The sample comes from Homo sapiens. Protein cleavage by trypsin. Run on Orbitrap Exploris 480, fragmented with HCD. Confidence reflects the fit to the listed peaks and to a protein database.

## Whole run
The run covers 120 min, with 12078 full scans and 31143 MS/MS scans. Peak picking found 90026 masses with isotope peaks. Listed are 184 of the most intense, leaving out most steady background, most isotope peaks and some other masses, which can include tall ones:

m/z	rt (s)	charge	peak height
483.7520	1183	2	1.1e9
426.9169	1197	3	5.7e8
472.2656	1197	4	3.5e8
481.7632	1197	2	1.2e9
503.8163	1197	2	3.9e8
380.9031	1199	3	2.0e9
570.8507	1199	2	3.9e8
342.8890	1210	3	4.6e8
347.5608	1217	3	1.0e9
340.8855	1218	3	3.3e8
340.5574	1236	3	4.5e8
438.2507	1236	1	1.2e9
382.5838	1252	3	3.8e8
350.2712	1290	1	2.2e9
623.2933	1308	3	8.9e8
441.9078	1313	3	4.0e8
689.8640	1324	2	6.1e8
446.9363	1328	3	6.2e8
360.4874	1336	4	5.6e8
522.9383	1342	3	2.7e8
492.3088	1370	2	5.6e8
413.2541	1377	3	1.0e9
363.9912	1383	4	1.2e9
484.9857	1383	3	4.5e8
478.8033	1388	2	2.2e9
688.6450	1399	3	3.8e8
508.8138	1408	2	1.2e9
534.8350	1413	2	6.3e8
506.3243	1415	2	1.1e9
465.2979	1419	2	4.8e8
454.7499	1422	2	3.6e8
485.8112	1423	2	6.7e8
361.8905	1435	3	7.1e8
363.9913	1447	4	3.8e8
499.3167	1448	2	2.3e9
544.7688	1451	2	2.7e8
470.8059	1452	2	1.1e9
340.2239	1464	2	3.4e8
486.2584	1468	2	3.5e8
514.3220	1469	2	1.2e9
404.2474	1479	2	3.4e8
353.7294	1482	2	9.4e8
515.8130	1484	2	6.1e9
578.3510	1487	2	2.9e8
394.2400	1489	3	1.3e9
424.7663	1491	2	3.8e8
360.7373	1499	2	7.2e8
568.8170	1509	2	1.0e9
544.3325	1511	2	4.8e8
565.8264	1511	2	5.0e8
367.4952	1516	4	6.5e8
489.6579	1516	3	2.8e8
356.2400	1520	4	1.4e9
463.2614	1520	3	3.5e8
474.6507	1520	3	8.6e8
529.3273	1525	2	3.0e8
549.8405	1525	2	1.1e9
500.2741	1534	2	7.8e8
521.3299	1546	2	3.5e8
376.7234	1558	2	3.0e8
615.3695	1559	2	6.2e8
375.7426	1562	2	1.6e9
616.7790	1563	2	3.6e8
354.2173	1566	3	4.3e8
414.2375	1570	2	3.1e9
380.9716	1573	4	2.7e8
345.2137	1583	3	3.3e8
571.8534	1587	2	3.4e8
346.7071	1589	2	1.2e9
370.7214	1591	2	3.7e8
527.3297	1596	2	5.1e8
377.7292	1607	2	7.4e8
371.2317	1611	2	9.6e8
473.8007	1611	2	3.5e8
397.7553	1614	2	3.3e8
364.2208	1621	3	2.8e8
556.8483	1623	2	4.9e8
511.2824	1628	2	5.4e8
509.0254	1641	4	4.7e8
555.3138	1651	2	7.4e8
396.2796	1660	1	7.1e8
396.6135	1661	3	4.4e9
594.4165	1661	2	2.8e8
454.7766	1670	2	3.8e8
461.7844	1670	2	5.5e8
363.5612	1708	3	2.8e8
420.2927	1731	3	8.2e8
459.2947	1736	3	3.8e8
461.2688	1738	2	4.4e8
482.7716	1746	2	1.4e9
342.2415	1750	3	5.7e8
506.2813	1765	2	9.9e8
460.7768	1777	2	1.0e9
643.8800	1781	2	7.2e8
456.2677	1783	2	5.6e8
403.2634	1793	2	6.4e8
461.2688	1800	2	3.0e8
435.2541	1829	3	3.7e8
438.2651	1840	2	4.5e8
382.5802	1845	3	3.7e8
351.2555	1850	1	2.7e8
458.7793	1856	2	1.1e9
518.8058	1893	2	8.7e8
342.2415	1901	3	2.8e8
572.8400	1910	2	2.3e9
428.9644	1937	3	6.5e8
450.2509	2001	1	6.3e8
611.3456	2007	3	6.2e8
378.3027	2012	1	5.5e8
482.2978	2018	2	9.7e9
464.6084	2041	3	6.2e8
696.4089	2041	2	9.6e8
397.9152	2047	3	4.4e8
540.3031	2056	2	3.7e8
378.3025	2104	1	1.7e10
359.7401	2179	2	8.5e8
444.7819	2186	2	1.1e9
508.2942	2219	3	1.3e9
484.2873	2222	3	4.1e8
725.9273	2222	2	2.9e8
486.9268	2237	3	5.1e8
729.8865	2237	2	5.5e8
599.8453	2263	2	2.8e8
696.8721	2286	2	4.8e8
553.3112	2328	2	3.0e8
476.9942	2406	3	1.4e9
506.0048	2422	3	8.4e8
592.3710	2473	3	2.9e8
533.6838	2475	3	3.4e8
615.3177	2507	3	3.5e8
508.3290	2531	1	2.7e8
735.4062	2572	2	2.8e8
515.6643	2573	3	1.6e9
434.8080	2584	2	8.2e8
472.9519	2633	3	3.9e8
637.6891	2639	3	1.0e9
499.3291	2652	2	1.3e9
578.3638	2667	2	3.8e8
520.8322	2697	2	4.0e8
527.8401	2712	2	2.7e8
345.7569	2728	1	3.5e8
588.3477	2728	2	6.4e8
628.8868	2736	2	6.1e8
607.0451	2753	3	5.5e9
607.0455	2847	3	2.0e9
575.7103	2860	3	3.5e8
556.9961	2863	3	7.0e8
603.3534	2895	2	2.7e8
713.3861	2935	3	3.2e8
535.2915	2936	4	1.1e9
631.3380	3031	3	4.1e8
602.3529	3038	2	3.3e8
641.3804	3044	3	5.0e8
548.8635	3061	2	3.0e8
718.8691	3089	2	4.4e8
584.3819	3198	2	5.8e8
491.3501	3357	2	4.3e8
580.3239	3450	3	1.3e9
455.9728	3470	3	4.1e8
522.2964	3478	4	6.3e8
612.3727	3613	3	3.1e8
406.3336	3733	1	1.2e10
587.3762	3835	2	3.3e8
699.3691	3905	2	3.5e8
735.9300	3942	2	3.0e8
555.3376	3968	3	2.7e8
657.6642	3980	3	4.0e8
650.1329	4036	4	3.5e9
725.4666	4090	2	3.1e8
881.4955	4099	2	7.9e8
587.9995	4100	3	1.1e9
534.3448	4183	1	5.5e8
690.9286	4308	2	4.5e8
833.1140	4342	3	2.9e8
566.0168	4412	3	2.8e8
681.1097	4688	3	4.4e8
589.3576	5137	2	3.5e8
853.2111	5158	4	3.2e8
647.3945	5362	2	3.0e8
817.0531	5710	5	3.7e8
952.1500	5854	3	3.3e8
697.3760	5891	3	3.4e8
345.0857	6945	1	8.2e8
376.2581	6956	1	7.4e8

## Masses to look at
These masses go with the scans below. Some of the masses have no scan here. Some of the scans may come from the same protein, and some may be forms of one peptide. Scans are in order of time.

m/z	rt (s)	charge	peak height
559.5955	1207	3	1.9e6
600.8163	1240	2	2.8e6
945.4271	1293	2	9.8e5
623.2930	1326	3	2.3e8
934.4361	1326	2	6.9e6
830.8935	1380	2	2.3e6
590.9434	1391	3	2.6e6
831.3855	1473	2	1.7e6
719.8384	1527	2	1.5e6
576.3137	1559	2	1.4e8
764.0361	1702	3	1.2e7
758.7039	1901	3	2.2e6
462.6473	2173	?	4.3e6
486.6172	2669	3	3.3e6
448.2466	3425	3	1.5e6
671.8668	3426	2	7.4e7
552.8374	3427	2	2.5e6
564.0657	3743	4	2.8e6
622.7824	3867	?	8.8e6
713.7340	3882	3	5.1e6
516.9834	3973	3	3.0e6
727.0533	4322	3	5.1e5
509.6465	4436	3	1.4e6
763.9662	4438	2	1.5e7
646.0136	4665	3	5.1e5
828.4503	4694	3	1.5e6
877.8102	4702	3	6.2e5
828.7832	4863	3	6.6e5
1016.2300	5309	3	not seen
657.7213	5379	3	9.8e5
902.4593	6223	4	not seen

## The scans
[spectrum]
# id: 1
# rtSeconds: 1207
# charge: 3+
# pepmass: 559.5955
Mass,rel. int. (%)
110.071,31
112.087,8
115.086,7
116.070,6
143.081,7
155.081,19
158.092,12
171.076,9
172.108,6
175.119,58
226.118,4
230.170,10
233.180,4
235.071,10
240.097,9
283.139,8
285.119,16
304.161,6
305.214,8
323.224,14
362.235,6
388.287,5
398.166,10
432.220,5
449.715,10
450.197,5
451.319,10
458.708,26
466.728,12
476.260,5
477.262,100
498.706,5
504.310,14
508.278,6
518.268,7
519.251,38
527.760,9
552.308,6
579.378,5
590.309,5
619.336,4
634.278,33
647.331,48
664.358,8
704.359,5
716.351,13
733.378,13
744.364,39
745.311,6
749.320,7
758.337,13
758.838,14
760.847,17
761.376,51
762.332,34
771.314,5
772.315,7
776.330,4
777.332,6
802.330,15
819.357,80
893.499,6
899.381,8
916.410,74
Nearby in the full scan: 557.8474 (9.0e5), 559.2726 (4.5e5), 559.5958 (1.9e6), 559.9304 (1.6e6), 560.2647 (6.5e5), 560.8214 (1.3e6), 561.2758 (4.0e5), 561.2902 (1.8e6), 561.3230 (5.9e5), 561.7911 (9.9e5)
Explained peaks:
- y1 +R, 175.119
- y2 +E, 304.161
- y3 +Q, 432.220
- y4 +S, 519.251
- y5 +D, 634.278
- y6 +Q, 762.332
- y7 +G, 819.357
- y8 +P, 916.410
- y8++, 458.708
- b1 +(tmtpro)-G, 362.235
- b2 +D, 477.262
- b3 +P(ox), 590.309
- b4 +G, 647.331
- b5 +N, 761.376
- y1-NH3, 158.092
- y6-NH3, 745.311
- y7-NH3, 802.330
- y8-NH3, 899.381
- y8-NH3++, 450.197
- a4, 619.336
- a5, 733.378
- internal-P(ox)G-CO, 143.081
- internal-PG, 155.081
- internal-P(ox)G, 171.076
- internal-PGQ, 283.139
- internal-P(ox)GN, 285.119
- internal-PGQD, 398.166
- imm. R-NH3, 112.087
- whole tag, 305.214
Call: (tmtpro)-GDP(ox)GNPGQDSQER
Probability correct: 90%

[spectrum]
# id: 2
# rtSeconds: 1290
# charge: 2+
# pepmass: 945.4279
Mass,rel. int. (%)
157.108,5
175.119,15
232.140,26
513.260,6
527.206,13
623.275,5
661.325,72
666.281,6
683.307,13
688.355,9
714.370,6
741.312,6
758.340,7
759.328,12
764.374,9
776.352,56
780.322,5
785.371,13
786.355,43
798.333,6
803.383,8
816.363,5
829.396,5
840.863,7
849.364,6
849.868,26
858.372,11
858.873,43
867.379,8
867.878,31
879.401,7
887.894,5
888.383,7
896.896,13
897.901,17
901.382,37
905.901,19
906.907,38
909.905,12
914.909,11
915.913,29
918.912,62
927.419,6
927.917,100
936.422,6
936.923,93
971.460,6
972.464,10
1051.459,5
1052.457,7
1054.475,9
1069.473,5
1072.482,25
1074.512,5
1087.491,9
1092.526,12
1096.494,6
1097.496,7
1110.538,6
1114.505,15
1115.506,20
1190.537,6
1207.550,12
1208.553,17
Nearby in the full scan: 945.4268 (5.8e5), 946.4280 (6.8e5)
Explained peaks:
- y1 +R, 175.119
- y2 +G, 232.140
- y7, 661.325
- y8 +D, 776.352
- b2 +(tmtpro)-GE(na), 513.260
- b5 +TGD, 786.355
- b6 +D, 901.382
- b8 +GR, 1114.505
- b15++, 858.372
- y1-H2O, 157.108
- y8-H2O, 758.340
- y8-NH3, 759.328
- y10-H2O, 971.460
- b8-H2O, 1096.494
- b15-H2O++, 849.364
- parent-H2O++, 936.422
- parent-NH3++, 936.923
- b8-H2O M+1, 1097.496
- b8 M+1, 1115.506
Call: (tmtpro)-GETGDDGRDGVGSEGR, carrying a sodium ion in place of a proton (+21.982 Da) at an undetermined site
Probability correct: 40%

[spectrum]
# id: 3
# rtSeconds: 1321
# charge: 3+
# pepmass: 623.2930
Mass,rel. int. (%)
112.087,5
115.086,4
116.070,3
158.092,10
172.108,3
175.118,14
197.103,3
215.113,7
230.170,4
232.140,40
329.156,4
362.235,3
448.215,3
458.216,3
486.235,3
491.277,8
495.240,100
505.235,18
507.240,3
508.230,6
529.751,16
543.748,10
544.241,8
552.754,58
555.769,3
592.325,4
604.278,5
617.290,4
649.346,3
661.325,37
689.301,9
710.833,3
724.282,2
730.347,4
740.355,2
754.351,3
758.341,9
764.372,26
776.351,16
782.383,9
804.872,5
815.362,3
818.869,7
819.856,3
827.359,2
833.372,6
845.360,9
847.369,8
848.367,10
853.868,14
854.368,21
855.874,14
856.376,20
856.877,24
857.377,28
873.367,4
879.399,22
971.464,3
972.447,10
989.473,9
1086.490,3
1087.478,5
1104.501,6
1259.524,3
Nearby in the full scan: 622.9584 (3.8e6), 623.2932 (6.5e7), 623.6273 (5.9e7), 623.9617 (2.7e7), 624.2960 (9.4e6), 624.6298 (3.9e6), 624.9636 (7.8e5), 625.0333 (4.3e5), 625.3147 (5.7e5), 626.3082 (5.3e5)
Explained peaks:
- y1 +R, 175.118
- y2 +G, 232.140
- y4 +SE, 448.215
- y5 +G, 505.235
- y7 +GV, 661.325
- y8 +D, 776.351
- y10 +GR, 989.473
- y10++, 495.240
- y11 +D, 1104.501
- y11++, 552.754
- y14++ +TGD, 689.301
- b1 +(tmtpro)-G, 362.235
- b2 +E, 491.277
- b3 +T, 592.325
- b4 +G, 649.346
- b5 +D, 764.372
- b6 +D, 879.399
- b9++ +GRD, 604.278
- b12++ +GVG, 710.833
- b13++ +S, 754.351
- b14++ +E, 818.869
- y1-NH3, 158.092
- y2-NH3, 215.113
- y8-H2O, 758.341
- y9-NH3++, 458.216
- y10-H2O, 971.464
- y10-NH3, 972.447
- y10-H2O++, 486.235
- y11-H2O, 1086.490
- y11-NH3, 1087.478
- y11-H2O++, 543.748
- y11-NH3++, 544.241
- y13-NH3, 1259.524
- parent-H2O+++, 617.290
- internal-DGR, 329.156
- imm. R-NH3, 112.087
Call: (tmtpro)-GETGDDGRDGVGSEGR
Probability correct: 99%

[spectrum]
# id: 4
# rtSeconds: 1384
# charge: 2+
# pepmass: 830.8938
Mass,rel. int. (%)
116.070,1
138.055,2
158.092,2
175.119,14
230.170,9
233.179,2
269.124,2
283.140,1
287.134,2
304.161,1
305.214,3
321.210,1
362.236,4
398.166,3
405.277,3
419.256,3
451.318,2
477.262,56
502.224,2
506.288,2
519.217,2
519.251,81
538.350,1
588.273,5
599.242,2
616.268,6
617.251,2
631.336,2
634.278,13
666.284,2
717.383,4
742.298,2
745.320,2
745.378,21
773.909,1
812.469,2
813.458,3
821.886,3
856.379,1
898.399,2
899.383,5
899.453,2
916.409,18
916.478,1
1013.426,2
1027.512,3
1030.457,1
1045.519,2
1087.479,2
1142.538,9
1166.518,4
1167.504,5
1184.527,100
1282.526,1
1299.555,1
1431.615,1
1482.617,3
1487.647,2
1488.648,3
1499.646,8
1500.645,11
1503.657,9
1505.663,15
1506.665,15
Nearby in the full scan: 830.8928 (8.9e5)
Against scan 1, this peptide measures about 15.99 Da lighter. The peaks in common include scan 1's b1, b2, y1, y2, y4, y5 and y8. Shifted by that mass: that scan's b4 to 631.336, b5 to 745.378.
Explained peaks:
- y1 +R, 175.119
- y2 +E, 304.161
- y4 +SQ, 519.251
- y5 +D, 634.278
- y8 +PGQ, 916.409
- y9 +N, 1030.457
- y10 +G, 1087.479
- y11 +P, 1184.527
- y12 +D, 1299.555
- b1 +(tmtpro)-G, 362.236
- b2 +D, 477.262
- b4 +PG, 631.336
- b5 +N, 745.378
- b7 +PG, 899.453
- b8 +Q, 1027.512
- b9 +D, 1142.538
- y1-NH3, 158.092
- y2-NH3, 287.134
- y4-NH3, 502.224
- y5-H2O, 616.268
- y5-NH3, 617.251
- y8-H2O, 898.399
- y8-NH3, 899.383
- y9-NH3, 1013.426
- y11-H2O, 1166.518
- y11-NH3, 1167.504
- y12-NH3, 1282.526
- a5, 717.383
- parent-H2O++, 821.886
- internal-PGN, 269.124
- internal-PGQ, 283.140
- internal-PGQD, 398.166
- whole tag, 305.214
Call: (tmtpro)-GDPGNPGQDSQER
Probability correct: 99%

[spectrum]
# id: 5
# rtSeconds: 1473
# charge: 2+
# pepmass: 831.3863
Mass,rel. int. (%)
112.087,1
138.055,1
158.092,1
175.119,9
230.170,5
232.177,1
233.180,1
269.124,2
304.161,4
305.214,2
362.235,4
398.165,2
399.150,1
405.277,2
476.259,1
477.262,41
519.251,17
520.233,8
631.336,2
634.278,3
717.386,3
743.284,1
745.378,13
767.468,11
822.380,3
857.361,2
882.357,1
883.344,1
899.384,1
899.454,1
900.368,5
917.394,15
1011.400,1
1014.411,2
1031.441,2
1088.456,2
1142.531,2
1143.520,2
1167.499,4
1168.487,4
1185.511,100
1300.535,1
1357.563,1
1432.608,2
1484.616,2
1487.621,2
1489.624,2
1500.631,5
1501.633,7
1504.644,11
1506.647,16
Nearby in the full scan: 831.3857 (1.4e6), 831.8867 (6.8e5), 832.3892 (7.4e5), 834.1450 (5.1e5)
Compared with scan 4, this peptide measures about 0.98 Da heavier. Recurring here: scan 4's b2, b4, b5, b7, y1, y2, y4 and y5. Moved by the same mass: that scan's b9 to 1143.520, y8 to 917.394, y9 to 1031.441, y10 to 1088.456, y11 to 1185.511.
Explained peaks:
- y1 +R, 175.119
- y2 +E, 304.161
- y4 +SQ, 519.251
- y5 +D, 634.278
- y8 +PGQ(deam), 917.394
- y9 +N, 1031.441
- y10 +G, 1088.456
- y11 +P, 1185.511
- y12 +D, 1300.535
- b1 +(tmtpro)-G, 362.235
- b2 +D, 477.262
- b4 +PG, 631.336
- b5 +N, 745.378
- b7 +PG, 899.454
- b9 +Q(deam)D, 1143.520
- y1-NH3, 158.092
- y8-H2O, 899.384
- y8-NH3, 900.368
- y9-NH3, 1014.411
- y11-H2O, 1167.499
- y11-NH3, 1168.487
- a5, 717.386
- parent-H2O++, 822.380
- internal-PGN, 269.124
- internal-NPGQ(deam), 398.165
- internal-PGQ(deam)D, 399.150
- imm. R-NH3, 112.087
- whole tag, 305.214
Call: (tmtpro)-GDPGNPGQ(deam)DSQER
Probability correct: 95%

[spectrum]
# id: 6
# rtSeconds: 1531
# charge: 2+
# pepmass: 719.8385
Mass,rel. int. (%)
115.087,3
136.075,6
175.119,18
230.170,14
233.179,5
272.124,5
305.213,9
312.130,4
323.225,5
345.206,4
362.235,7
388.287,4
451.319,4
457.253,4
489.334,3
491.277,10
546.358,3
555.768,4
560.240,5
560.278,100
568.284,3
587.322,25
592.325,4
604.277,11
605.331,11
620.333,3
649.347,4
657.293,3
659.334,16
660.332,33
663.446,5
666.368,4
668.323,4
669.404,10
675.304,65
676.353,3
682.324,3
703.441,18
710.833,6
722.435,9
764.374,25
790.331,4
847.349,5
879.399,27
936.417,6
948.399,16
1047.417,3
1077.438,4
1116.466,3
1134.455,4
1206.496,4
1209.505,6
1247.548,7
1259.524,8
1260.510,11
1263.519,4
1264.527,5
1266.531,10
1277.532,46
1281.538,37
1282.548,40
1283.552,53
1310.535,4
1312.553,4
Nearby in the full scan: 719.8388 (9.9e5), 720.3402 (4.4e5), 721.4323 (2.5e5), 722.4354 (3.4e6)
Compared with scan 3, the neutral mass is about 429.19 Da lighter. The peaks in common include scan 3's b1, b2, b3, b4, b5, b6 and b9++. Shifted by that mass: that scan's y10 to 560.278 (y6 here), y11 to 675.304 (y7 here).
Explained peaks:
- y6, 560.278
- y7 +D, 675.304
- y8 +D, 790.331
- y9 +G, 847.349
- y10 +T, 948.399
- y11 +E, 1077.438
- b1 +(tmtpro)-G, 362.235
- b2 +E, 491.277
- b3 +T, 592.325
- b4 +G, 649.347
- b5 +D, 764.374
- b6 +D, 879.399
- b7 +G, 936.417
- b9++ +RD, 604.277
- b11++ +GV, 682.324
- y7-H2O, 657.293
- b10-NH3, 1247.548
- parent-H2O++, 710.833
- internal-DGV, 272.124
- whole tag, 305.213
Call: (tmtpro)-GETGDDGRDGVG
Probability correct: 99%

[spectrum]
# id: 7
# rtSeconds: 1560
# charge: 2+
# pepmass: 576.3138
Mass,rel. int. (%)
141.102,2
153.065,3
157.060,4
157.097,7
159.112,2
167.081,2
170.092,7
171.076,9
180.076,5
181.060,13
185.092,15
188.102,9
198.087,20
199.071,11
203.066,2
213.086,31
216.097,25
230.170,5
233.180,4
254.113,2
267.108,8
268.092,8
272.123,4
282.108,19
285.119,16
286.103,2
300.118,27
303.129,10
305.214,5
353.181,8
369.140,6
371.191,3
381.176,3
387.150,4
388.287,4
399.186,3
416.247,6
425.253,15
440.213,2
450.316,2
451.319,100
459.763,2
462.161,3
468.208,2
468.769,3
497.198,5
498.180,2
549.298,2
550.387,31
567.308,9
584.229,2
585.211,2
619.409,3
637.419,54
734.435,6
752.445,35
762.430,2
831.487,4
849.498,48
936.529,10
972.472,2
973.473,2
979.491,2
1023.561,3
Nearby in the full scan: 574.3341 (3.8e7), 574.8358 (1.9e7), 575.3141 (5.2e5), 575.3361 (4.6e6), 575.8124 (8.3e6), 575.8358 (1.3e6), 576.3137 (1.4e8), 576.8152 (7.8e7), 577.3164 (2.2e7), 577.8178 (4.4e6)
Explained peaks:
- y1 +K(tmtpro), 451.319
- y2 +V, 550.387
- y3 +S, 637.419
- y4 +D, 752.445
- y5 +P, 849.498
- y5++, 425.253
- y6 +S, 936.529
- y6++, 468.769
- y7 +S, 1023.561
- b2 +QS, 216.097
- b3 +S, 303.129
- y3-H2O, 619.409
- y4-H2O, 734.435
- y5-H2O, 831.487
- y5-H2O++, 416.247
- y6-H2O++, 459.763
- b2-H2O, 198.087
- b2-NH3, 199.071
- b3-H2O, 285.119
- b3-NH3, 286.103
- b5-H2O, 497.198
- b5-NH3, 498.180
- b6-H2O, 584.229
- b6-NH3, 585.211
- a2, 188.102
- parent-H2O++, 567.308
- internal-SP-CO, 157.097
- internal-SP-H2O, 167.081
- internal-SP, 185.092
- internal-DS, 203.066
- internal-PD, 213.086
- internal-SSP-H2O, 254.113
- internal-SSP, 272.123
- internal-SPD-H2O, 282.108
- internal-SPD, 300.118
- internal-SSPD, 387.150
- internal-PDSV, 399.186
- whole tag, 305.214
Call: QSSPDSVK(tmtpro)
Probability correct: 99%

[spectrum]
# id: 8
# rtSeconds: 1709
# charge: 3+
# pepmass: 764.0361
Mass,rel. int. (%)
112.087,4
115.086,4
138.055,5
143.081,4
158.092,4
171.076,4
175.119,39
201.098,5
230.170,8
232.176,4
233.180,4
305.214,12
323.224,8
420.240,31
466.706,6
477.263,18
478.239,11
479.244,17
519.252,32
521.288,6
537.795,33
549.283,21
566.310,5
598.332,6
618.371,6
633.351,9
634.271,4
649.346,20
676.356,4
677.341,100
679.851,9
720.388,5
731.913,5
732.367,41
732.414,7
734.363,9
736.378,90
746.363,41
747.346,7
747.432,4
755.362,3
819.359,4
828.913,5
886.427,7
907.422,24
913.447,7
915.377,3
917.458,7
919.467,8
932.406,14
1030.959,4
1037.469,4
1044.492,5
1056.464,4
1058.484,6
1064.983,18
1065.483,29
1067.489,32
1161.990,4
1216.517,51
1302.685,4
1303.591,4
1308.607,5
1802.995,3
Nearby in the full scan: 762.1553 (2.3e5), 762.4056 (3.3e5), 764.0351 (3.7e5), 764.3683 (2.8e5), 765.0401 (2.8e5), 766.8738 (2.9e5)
Explained peaks:
- y1 +R, 175.119
- y4 +SQE, 519.252
- y7 +GQD, 819.359
- y8 +P(ox), 932.406
- y8++, 466.706
- y11 +P(ox)GN, 1216.517
- y17++, 907.422
- b2 +(tmtpro)-GD, 477.263
- b4 +VG, 633.351
- b8++, 537.795
- b11++ +P(ox)GN, 679.851
- b12++ +P(ox), 736.378
- b14++ +GQ, 828.913
- b15++ +D, 886.427
- y1-NH3, 158.092
- y8-NH3, 915.377
- imm. R-NH3, 112.087
- whole tag, 305.214
Call: (tmtpro)-GDVGIRGDP(ox)GNP(ox)GQDSQER
Probability correct: 40%

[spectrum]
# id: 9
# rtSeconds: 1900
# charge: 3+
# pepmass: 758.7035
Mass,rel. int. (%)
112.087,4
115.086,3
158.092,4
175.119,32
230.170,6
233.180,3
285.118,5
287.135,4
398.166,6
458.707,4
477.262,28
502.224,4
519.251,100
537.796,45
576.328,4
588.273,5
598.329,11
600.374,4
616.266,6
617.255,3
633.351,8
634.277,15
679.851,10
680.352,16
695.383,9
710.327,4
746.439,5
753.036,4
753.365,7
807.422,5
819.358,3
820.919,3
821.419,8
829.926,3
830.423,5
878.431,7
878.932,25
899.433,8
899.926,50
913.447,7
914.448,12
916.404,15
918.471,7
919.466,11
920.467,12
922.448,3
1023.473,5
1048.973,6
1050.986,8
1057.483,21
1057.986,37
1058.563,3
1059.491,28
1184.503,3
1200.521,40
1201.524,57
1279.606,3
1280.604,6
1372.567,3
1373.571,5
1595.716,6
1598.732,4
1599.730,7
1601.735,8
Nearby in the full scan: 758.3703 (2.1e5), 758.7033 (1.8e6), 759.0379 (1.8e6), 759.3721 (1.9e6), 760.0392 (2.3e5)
Against scan 1, the neutral mass is about 597.32 Da heavier. The peaks in common include that scan's b2, y1, y4, y5, y7, y8 and y8++.
Explained peaks:
- y1 +R, 175.119
- y4 +SQE, 519.251
- y5 +D, 634.277
- y7 +GQ, 819.358
- y8 +P, 916.404
- y8++, 458.707
- y11 +P(ox)GN, 1200.521
- y13 +GD, 1372.567
- y17++, 899.433
- b2 +(tmtpro)-GD, 477.262
- b3 +V, 576.328
- b4 +G, 633.351
- b5 +I, 746.439
- b8++ +RGD, 537.796
- b11++ +P(ox)GN, 679.851
- b14++ +PGQ, 820.919
- b15++ +D, 878.431
- y1-NH3, 158.092
- y2-NH3, 287.135
- y4-NH3, 502.224
- y5-H2O, 616.266
- y5-NH3, 617.255
- parent-NH3+++, 753.036
- internal-P(ox)GN, 285.118
- internal-PGQD, 398.166
- imm. R-NH3, 112.087
- b11++ M+1, 680.352
- parent-NH3+++ M+1, 753.365
- y11 M+1, 1201.524
Call: (tmtpro)-GDVGIRGDP(ox)GNPGQDSQER
Probability correct: 70%

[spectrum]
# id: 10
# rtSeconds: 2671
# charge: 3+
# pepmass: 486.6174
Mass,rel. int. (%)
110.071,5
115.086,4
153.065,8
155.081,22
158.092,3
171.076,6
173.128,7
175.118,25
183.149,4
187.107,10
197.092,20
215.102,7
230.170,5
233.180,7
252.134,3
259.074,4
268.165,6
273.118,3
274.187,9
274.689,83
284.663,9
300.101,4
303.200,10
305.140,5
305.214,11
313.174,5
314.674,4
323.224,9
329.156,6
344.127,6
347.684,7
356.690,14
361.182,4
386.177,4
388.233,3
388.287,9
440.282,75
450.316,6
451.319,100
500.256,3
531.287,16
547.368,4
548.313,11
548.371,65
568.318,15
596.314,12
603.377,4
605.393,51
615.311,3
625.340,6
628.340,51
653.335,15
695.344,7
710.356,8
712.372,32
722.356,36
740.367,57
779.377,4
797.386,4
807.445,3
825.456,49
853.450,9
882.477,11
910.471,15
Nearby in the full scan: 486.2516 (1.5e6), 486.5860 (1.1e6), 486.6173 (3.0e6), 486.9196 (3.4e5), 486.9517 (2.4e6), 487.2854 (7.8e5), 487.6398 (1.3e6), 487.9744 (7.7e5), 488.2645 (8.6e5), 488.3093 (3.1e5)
Explained peaks:
- y1 +K(tmtpro), 451.319
- y2 +P, 548.371
- y2++, 274.689
- y3 +G, 605.393
- y3++, 303.200
- b3 +GDR, 329.156
- b4 +G, 386.177
- b6 +PI, 596.314
- b7 +G, 653.335
- b8 +S, 740.367
- b9 +I, 853.450
- b10 +G, 910.471
- b8-H2O, 722.356
- a6, 568.318
- a7, 625.340
- a8, 712.372
- a9, 825.456
- a10, 882.477
- internal-GP, 155.081
- internal-GPI, 268.165
- whole tag, 305.214
Call: GDRGPIGSIGPK(tmtpro)
Probability correct: 99%

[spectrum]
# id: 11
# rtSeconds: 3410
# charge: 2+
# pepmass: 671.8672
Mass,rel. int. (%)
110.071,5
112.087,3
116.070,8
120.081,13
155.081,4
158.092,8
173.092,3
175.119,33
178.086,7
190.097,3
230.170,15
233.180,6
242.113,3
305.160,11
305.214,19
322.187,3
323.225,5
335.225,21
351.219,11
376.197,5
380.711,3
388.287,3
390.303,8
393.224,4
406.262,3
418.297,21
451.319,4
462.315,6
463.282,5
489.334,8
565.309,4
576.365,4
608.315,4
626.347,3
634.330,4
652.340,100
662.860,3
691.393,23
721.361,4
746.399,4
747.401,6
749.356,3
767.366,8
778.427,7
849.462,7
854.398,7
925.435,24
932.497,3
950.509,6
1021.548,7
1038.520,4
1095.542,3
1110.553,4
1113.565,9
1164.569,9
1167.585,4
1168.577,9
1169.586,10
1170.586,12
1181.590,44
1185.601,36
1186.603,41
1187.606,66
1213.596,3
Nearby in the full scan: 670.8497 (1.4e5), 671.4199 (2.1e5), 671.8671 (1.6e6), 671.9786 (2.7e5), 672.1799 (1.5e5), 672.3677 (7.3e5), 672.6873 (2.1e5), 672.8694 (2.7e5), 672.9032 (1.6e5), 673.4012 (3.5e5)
Explained peaks:
- y1 +R, 175.119
- y2 +F, 322.187
- y3 +A, 393.224
- y5 +AT, 565.309
- y6 +S, 652.340
- y7 +N(deam), 767.366
- y8 +S, 854.398
- y9 +A, 925.435
- b1 +(tmtpro)-I, 418.297
- b2 +A, 489.334
- b3 +S, 576.365
- b4 +N(deam), 691.393
- b5 +S, 778.427
- b6 +A, 849.462
- b7 +T, 950.509
- b8 +A, 1021.548
- y1-NH3, 158.092
- y2-NH3, 305.160
- y3-NH3, 376.197
- y6-H2O, 634.330
- y7-H2O, 749.356
- b7-H2O, 932.497
- a1, 390.303
- parent-H2O++, 662.860
- internal-AT-H2O, 155.081
- internal-AT, 173.092
- imm. R-NH3, 112.087
- imm. F, 120.081
- whole tag, 305.214
Call: (tmtpro)-IASN(deam)SATAFR
Probability correct: 99%

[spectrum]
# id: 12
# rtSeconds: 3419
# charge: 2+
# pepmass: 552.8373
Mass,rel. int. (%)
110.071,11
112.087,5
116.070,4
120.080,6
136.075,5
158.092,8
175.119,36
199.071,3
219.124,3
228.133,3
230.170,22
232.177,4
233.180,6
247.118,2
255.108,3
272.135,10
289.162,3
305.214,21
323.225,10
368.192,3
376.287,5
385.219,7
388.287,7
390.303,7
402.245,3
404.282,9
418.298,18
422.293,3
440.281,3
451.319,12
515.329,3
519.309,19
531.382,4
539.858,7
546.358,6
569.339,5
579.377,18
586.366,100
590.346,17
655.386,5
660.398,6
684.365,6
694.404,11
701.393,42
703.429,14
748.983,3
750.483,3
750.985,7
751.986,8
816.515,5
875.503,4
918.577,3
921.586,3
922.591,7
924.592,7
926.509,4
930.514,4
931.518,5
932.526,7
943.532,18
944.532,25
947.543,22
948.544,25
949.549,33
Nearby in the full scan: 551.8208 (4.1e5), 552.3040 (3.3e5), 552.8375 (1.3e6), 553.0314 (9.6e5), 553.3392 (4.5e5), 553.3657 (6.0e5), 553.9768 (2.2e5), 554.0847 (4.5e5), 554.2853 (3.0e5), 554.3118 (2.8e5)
Explained peaks:
- y1 +R, 175.119
- y2 +N, 289.162
- y3 +L, 402.245
- y4 +I, 515.329
- y5 +A, 586.366
- y6 +D, 701.393
- b1 +(tmtpro)-V, 404.282
- b2 +D, 519.309
- b3 +A, 590.346
- b4 +I, 703.429
- b5 +L, 816.515
- y1-NH3, 158.092
- y2-NH3, 272.135
- y3-NH3, 385.219
- y5-NH3, 569.339
- y6-NH3, 684.365
- a1, 376.287
- internal-LN, 228.133
- imm. R-NH3, 112.087
- whole tag, 305.214
Call: (tmtpro)-VDAILNR
Probability correct: 99%

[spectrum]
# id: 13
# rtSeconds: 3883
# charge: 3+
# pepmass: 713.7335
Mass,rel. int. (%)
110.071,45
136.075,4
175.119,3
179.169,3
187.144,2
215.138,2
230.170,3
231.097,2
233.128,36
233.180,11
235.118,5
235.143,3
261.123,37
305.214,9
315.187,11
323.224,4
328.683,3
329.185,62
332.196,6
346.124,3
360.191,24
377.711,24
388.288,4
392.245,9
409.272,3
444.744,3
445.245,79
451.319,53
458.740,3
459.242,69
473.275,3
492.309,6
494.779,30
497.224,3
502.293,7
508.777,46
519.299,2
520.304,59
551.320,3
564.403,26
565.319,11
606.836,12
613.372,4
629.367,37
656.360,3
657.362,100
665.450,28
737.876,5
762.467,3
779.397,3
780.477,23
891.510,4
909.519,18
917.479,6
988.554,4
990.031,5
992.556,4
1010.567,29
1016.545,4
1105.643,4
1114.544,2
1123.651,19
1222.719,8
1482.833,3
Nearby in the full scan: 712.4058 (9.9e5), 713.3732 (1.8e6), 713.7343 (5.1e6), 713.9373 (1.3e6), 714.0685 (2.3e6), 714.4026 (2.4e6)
Explained peaks:
- y1 +K(tmtpro), 451.319
- y2 +L, 564.403
- y3 +T, 665.450
- y4 +D, 780.477
- y5 +E, 909.519
- y6 +T, 1010.567
- y7 +L, 1123.651
- y8 +V, 1222.719
- y10 +PY, 1482.833
- b1 +(tmtpro)-S, 392.245
- b2 +Q, 520.304
- b3 +H, 657.362
- b3++, 329.185
- b4++ +P, 377.711
- b5 +Y, 917.479
- b5++, 459.242
- b6 +V, 1016.545
- b6++, 508.777
- b7++ +L, 565.319
- b10++ +TED, 737.876
- y4-H2O, 762.467
- y5-H2O, 891.510
- y6-H2O, 992.556
- y7-H2O, 1105.643
- b2-H2O, 502.293
- b8-H2O++, 606.836
- b11-H2O++, 779.397
- a2, 492.309
- a3, 629.367
- a6, 988.554
- internal-LT-CO, 187.144
- internal-LT, 215.138
- internal-TE, 231.097
- internal-PY-CO, 233.128
- internal-HP, 235.118
- internal-PY, 261.123
- internal-TED, 346.124
- internal-PYV, 360.191
- internal-PYVL, 473.275
- imm. H, 110.071
- imm. Y, 136.075
- whole tag, 305.214
Call: (tmtpro)-SQHPYVLTEDTLK(tmtpro)
Probability correct: 99%

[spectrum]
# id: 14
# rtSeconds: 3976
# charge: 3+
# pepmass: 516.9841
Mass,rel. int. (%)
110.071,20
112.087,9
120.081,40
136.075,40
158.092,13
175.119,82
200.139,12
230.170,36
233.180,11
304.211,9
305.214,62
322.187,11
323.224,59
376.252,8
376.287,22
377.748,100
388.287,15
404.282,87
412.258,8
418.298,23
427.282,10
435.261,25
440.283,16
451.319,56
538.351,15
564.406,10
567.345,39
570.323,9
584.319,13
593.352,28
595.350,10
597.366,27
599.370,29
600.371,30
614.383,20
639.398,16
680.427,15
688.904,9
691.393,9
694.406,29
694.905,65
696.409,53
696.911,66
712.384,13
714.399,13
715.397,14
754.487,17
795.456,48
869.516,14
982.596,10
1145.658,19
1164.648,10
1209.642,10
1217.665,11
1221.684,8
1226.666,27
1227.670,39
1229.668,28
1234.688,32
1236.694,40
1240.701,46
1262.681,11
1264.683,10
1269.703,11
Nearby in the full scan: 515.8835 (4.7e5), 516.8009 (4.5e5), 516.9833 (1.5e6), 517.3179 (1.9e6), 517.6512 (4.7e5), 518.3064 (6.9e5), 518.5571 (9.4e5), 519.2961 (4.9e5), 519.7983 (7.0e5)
Explained peaks:
- y1 +R, 175.119
- y2 +F, 322.187
- y3 +K(tmtpro), 754.487
- y3++, 377.748
- y4 +N(deam), 869.516
- y4++, 435.261
- y5 +L, 982.596
- y6 +Y, 1145.658
- b1 +(tmtpro)-V, 404.282
- b2 +Y, 567.345
- b3 +L, 680.427
- b4 +N(deam), 795.456
- b5++ +K(tmtpro), 614.383
- y1-NH3, 158.092
- a1, 376.287
- imm. R-NH3, 112.087
- imm. F, 120.081
- imm. Y, 136.075
- whole tag, 305.214
Call: (tmtpro)-VYLN(deam)K(tmtpro)FR
Probability correct: 99%

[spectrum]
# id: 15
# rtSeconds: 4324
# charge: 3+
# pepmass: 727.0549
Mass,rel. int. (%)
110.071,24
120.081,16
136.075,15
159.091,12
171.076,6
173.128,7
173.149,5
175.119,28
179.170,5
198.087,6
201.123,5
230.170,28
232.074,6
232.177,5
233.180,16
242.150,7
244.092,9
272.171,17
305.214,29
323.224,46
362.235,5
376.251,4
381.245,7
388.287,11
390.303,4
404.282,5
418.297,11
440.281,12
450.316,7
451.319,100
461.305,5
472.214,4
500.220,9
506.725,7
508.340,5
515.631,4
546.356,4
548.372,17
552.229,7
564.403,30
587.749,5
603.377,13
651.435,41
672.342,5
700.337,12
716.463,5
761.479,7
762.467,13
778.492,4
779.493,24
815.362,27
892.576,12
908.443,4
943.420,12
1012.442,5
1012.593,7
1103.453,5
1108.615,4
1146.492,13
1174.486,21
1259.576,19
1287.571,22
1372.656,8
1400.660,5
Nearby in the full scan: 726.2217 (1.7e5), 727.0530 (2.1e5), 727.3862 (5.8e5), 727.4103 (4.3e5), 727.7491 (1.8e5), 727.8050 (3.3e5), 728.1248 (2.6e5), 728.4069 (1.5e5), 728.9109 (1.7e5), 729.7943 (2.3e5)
Explained peaks:
- y1 +K(tmtpro), 451.319
- y2 +I, 564.403
- y3 +S, 651.435
- y4 +Q, 779.493
- y5 +I, 892.576
- b5, 500.220
- b7 +SI, 700.337
- b8 +D, 815.362
- b9 +Q, 943.420
- b9++, 472.214
- b10 +C(cam), 1103.453
- b10++, 552.229
- b11 +A, 1174.486
- b11++, 587.749
- b12 +L, 1287.571
- b13 +I, 1400.660
- y4-H2O, 761.479
- y4-NH3, 762.467
- y4-H2O++, 381.245
- a7, 672.342
- a11, 1146.492
- a12, 1259.576
- a13, 1372.656
- internal-SI-CO, 173.128
- internal-SI, 201.123
- internal-C(cam)A, 232.074
- internal-IQ, 242.150
- internal-DQ, 244.092
- whole tag, 305.214
Call: GNRGDSIDQC(cam)ALIQSIK(tmtpro)
Probability correct: 99%

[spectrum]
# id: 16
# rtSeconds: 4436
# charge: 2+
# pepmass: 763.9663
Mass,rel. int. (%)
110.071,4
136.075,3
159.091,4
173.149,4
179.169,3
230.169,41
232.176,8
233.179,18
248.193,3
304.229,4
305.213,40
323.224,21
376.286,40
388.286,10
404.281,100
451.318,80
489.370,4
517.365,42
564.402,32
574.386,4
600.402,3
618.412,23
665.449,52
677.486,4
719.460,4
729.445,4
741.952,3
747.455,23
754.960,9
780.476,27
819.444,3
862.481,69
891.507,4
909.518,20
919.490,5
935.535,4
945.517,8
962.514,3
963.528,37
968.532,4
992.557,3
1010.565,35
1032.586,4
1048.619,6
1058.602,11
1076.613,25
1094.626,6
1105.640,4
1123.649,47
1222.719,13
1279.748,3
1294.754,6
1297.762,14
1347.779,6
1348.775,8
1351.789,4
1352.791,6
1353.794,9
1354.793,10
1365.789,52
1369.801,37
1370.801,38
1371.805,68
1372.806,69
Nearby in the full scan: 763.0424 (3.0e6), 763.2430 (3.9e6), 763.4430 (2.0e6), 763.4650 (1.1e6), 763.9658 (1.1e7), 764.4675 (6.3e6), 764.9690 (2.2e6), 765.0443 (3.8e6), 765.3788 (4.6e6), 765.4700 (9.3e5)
Compared with scan 13, this peptide measures about 612.26 Da lighter. Shared peaks include that scan's y1, y2, y3, y4, y5, y6 and y7. Moved by the same mass: that scan's b6 to 404.281 (b1 here).
Explained peaks:
- y1 +K(tmtpro), 451.318
- y2 +L, 564.402
- y3 +T, 665.449
- y4 +D, 780.476
- y5 +E, 909.518
- y6 +T, 1010.565
- y7 +L, 1123.649
- b1 +(tmtpro)-V, 404.281
- b2 +L, 517.365
- b3 +T, 618.412
- b4 +E, 747.455
- b5 +D, 862.481
- b6 +T, 963.528
- b7 +L, 1076.613
- y5-H2O, 891.507
- y6-H2O, 992.557
- y7-H2O, 1105.640
- b3-H2O, 600.402
- b4-H2O, 729.445
- b6-H2O, 945.517
- b7-H2O, 1058.602
- a1, 376.286
- a2, 489.370
- a4, 719.460
- a6, 935.535
- a7, 1048.619
- parent-H2O++, 754.960
- whole tag, 305.213
Call: (tmtpro)-VLTEDTLK(tmtpro)
Probability correct: 99%

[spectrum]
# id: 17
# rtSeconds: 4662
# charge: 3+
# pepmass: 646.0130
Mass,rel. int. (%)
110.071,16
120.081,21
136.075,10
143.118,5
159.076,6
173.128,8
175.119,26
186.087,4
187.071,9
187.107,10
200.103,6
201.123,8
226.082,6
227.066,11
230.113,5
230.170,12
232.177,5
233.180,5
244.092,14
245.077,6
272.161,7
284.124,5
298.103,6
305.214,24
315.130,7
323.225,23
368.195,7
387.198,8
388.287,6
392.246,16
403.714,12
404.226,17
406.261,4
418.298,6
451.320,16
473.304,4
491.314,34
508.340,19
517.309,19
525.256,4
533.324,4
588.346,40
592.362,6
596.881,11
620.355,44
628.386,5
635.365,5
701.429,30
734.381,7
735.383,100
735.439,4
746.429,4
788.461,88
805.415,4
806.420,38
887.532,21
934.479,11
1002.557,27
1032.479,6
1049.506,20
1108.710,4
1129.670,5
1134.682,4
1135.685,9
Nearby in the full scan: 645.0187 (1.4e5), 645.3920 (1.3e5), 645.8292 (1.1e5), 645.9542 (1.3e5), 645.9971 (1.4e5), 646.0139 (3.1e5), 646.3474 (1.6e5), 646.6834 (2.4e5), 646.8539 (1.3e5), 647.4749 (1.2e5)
Explained peaks:
- y1 +R, 175.119
- y3 +TQ, 404.226
- y4 +L, 517.309
- y5 +A, 588.346
- y6 +L, 701.429
- y7 +S, 788.461
- y8 +V, 887.532
- y9 +D, 1002.557
- b1 +(tmtpro)-S, 392.246
- b2 +V, 491.314
- b3 +E, 620.355
- b4 +D, 735.383
- b5 +A, 806.420
- b6 +Q, 934.479
- b7 +D, 1049.506
- y3-NH3, 387.198
- b2-H2O, 473.304
- b7-NH3, 1032.479
- a3, 592.362
- internal-DA-CO, 159.076
- internal-SL-CO, 173.128
- internal-DA, 187.071
- internal-VS, 187.107
- internal-AQ, 200.103
- internal-SL, 201.123
- internal-ED-H2O, 227.066
- internal-TQ, 230.113
- internal-QD, 244.092
- internal-ED, 245.077
- internal-SLA, 272.161
- internal-DAQ, 315.130
- whole tag, 305.214
Call: (tmtpro)-SVEDAQDVSLALTQR
Probability correct: 99%

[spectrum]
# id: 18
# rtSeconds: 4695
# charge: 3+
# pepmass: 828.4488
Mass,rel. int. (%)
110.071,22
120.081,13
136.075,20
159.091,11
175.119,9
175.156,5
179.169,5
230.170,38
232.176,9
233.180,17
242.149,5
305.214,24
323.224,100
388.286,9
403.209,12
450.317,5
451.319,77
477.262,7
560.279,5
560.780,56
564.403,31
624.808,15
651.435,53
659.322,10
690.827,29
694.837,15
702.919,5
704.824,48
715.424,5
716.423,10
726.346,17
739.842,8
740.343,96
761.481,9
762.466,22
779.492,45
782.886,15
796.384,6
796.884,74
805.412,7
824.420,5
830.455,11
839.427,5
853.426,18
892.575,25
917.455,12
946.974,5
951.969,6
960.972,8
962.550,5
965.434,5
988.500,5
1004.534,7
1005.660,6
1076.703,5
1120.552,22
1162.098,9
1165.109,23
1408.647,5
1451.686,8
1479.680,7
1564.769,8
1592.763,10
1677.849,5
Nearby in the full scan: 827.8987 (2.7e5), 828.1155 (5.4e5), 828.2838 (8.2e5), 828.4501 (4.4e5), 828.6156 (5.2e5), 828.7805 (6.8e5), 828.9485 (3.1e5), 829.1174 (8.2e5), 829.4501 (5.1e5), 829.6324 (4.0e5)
Against scan 15, the neutral mass is about 304.18 Da heavier. Shared peaks include scan 15's y1, y2, y3, y4 and y5. Moved by the same mass: scan 15's b7 to 1004.534.
Explained peaks:
- y1 +K(tmtpro), 451.319
- y2 +I, 564.403
- y3 +S, 651.435
- y4 +Q, 779.492
- y5 +I, 892.575
- y6 +L, 1005.660
- y7 +A, 1076.703
- b7, 1004.534
- b12++, 796.384
- y4-H2O, 761.481
- y4-NH3, 762.466
- b15-NH3++, 951.969
- whole tag, 305.214
Call: (tmtpro)-GNRGDSIDQC(cam)ALIQSIK(tmtpro)
Probability correct: 90%

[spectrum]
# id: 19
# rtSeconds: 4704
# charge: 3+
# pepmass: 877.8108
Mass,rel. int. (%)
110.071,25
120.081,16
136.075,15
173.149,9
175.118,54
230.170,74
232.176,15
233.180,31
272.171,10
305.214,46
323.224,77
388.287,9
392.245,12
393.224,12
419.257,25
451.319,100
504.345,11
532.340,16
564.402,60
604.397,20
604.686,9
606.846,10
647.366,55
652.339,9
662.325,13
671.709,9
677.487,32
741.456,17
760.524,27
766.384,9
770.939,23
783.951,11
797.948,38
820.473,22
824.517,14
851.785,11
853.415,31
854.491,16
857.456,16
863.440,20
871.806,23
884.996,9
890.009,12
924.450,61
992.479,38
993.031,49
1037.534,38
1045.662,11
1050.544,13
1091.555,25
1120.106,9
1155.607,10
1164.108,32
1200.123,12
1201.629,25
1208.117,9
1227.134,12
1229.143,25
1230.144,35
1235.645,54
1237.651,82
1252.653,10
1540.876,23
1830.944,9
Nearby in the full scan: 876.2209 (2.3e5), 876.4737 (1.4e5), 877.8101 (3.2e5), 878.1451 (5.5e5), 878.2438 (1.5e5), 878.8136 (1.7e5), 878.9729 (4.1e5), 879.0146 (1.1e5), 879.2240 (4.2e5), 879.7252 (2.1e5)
Explained peaks: no assignments
Call: no peptide assigned

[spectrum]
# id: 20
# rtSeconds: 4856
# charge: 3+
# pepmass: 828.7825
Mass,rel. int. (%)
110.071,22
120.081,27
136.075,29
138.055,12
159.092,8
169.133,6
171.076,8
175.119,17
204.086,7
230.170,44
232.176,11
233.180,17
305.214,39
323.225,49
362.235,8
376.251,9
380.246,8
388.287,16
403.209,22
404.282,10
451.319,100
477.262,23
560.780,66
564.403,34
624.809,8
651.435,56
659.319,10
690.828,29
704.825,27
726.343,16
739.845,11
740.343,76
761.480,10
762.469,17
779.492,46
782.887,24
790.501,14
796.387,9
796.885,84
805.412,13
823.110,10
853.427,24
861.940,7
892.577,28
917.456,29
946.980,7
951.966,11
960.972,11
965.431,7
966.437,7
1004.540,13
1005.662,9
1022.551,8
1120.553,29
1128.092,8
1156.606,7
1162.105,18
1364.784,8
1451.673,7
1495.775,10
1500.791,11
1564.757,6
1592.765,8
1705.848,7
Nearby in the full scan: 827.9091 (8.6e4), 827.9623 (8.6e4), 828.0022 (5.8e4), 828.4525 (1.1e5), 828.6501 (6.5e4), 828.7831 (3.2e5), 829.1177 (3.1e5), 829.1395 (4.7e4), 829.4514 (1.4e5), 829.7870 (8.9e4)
Against scan 18, the neutral mass is about 1.00 Da heavier. Recurring here: that scan's y1, y2, y3, y4, y5 and y6. Shifted by that mass, divided by the ion's charge: scan 18's b12++ to 796.885.
Explained peaks:
- y1 +K(tmtpro), 451.319
- y2 +I, 564.403
- y3 +S, 651.435
- y4 +Q, 779.492
- y5 +I, 892.577
- y6 +L, 1005.662
- y9 +QC(cam)A, 1364.784
- y15++, 1004.540
- b1 +(tmtpro)-G, 362.235
- b2 +N(deam), 477.262
- b5 +RGD, 805.412
- b5++, 403.209
- b8 +SID, 1120.553
- b8++, 560.780
- b9++ +Q, 624.809
- b10++ +C(cam), 704.825
- b11++ +A, 740.343
- b12 +L, 1592.765
- b12++, 796.885
- b13 +I, 1705.848
- b13++, 853.427
- b14++ +Q, 917.456
- b15++ +S, 960.972
- y4-H2O, 761.480
- y4-NH3, 762.469
- b15-H2O++, 951.966
- parent-NH3+++, 823.110
- whole tag, 305.214
Call: (tmtpro)-GN(deam)RGDSIDQC(cam)ALIQSIK(tmtpro)
Probability correct: 99%

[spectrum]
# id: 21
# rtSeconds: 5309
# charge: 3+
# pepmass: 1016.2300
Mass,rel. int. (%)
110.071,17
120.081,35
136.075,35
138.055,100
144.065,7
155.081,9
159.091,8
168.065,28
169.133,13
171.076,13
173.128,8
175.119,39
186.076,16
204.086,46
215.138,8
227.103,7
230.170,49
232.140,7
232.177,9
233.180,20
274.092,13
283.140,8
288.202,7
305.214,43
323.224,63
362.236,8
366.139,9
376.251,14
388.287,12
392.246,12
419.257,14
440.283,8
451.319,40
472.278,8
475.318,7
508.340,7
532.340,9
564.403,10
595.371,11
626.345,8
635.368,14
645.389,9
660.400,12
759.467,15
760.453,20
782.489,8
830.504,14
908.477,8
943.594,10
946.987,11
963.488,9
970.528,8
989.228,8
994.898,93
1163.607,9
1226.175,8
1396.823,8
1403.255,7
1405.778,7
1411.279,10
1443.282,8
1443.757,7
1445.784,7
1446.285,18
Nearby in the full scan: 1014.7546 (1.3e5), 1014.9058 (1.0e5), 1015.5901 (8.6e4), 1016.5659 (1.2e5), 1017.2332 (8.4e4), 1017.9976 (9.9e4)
Explained peaks:
- y1 +R, 175.119
- b1 +(tmtpro)-N, 419.257
- b2 +L, 532.340
- b3 +Q, 660.400
- b4 +V, 759.467
- b5 +A, 830.504
- b6 +L, 943.594
- b9++ +TSK(tmtpro), 782.489
- y9-CH4SO, 963.488
- y11-CH4SO, 1163.607
- b17-NH3++, 1226.175
- parent-CH4SO+++, 994.898
- imm. F, 120.081
- whole tag, 305.214
Call: (tmtpro)-NLQVALTSK(tmtpro)QQSLETAM(ox)SFVAR
Probability correct: 90%

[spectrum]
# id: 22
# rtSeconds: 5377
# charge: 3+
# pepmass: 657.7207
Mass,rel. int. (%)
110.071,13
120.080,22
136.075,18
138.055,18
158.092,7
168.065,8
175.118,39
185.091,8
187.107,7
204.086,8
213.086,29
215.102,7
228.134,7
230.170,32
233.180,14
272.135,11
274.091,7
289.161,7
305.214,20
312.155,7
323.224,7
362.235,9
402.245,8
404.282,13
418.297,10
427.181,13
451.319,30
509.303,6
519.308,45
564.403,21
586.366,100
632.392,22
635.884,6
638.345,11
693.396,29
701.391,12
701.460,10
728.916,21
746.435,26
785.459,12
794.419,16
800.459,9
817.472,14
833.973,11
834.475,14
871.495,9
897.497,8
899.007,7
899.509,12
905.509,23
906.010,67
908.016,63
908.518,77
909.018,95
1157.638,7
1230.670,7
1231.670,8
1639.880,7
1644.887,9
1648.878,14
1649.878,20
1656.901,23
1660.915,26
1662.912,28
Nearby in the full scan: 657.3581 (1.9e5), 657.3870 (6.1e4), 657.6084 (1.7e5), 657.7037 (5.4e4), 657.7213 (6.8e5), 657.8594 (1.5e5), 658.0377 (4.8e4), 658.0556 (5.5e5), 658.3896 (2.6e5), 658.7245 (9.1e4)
Explained peaks: no assignments
Call: unknown

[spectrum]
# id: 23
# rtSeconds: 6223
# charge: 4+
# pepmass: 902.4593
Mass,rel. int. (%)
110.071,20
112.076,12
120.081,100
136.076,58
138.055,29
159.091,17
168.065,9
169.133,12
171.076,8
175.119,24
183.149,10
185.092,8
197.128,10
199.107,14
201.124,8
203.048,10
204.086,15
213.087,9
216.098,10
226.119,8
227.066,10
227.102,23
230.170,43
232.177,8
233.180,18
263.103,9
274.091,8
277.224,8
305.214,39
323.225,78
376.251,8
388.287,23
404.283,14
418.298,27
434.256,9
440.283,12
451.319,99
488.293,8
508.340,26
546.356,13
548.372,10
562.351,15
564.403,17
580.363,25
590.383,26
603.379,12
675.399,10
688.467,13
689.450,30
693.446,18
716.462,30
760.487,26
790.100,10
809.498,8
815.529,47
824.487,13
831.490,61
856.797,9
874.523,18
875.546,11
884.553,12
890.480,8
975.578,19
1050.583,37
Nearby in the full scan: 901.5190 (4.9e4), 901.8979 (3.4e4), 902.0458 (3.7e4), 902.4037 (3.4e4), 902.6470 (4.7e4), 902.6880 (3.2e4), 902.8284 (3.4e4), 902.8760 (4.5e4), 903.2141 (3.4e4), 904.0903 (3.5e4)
Explained peaks:
- y1 +K(tmtpro), 451.319
- y2 +E, 580.363
- y3 +L, 693.446
- y4 +M, 824.487
- y6 +PE, 1050.583
- b1 +(tmtpro)-V, 404.283
- b3 +SV, 590.383
- b4 +V, 689.450
- b5 +A, 760.487
- b6 +N, 874.523
- b7 +T, 975.578
- y2-H2O, 562.351
- imm. F, 120.081
- imm. Y, 136.076
- whole tag, 305.214
Call: (tmtpro)-VSVVANTPSGPVEAFDFDEYQPEMLEK(tmtpro)
Probability correct: 90%

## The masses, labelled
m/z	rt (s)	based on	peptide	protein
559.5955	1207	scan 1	(tmtpro)-GDP(ox)GNPGQDSQER	COL6A3
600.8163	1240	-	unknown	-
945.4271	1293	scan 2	(tmtpro)-GETGDDGRDGVGSEGR with a sodium ion in place of a proton (+21.982 Da) (unlocalised) (only a guess)	COL6A3, if the peptide is right
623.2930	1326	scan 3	(tmtpro)-GETGDDGRDGVGSEGR	COL6A3
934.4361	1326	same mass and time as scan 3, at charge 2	(tmtpro)-GETGDDGRDGVGSEGR	COL6A3
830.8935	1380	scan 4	(tmtpro)-GDPGNPGQDSQER	COL6A3
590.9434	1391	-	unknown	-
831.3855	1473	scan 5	(tmtpro)-GDPGNPGQ(deam)DSQER	COL6A3
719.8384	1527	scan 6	(tmtpro)-GETGDDGRDGVG	COL6A3
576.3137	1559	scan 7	QSSPDSVK(tmtpro)	COL6A3
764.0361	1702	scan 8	(tmtpro)-GDVGIRGDP(ox)GNP(ox)GQDSQER (only a guess)	COL6A3, if the peptide is right
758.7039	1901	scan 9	(tmtpro)-GDVGIRGDP(ox)GNPGQDSQER (uncertain)	COL6A3, if the peptide is right
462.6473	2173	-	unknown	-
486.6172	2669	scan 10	GDRGPIGSIGPK(tmtpro)	COL6A3
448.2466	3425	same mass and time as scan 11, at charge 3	(tmtpro)-IASN(deam)SATAFR	COL6A3
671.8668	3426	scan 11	(tmtpro)-IASN(deam)SATAFR	COL6A3
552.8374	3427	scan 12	(tmtpro)-VDAILNR	COL6A3
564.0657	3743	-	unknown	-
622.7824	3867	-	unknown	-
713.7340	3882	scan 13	(tmtpro)-SQHPYVLTEDTLK(tmtpro)	COL6A3
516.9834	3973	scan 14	(tmtpro)-VYLN(deam)K(tmtpro)FR	COL6A3
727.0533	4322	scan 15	GNRGDSIDQC(cam)ALIQSIK(tmtpro)	COL6A3
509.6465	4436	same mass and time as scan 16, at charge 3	(tmtpro)-VLTEDTLK(tmtpro)	COL6A3
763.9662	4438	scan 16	(tmtpro)-VLTEDTLK(tmtpro)	COL6A3
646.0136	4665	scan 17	(tmtpro)-SVEDAQDVSLALTQR	COL6A3
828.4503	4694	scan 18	(tmtpro)-GNRGDSIDQC(cam)ALIQSIK(tmtpro)	COL6A3
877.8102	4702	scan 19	unknown	-
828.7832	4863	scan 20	(tmtpro)-GN(deam)RGDSIDQC(cam)ALIQSIK(tmtpro)	COL6A3
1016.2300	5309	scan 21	(tmtpro)-NLQVALTSK(tmtpro)QQSLETAM(ox)SFVAR	COL6A3
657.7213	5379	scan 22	unknown	-
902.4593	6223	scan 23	(tmtpro)-VSVVANTPSGPVEAFDFDEYQPEMLEK(tmtpro)	COL6A3

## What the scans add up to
- Scans 1, 3, 4, 5, 6, 7, 10, 11, 12, 13, 14, 15, 16, 17, 18, 20, 21 and 23: 14 peptides of Collagen alpha-3(VI) chain (COL6A3, P12111). These scans cover residues 1755-1769, 1789-1798, 1862-1868, 1887-1913, 1919-1946, 2041-2052, 2155-2167, 2291-2306, 2368-2384 and 2475-2496 of its 3177 residues. Scans 2, 8 and 9 may belong here too.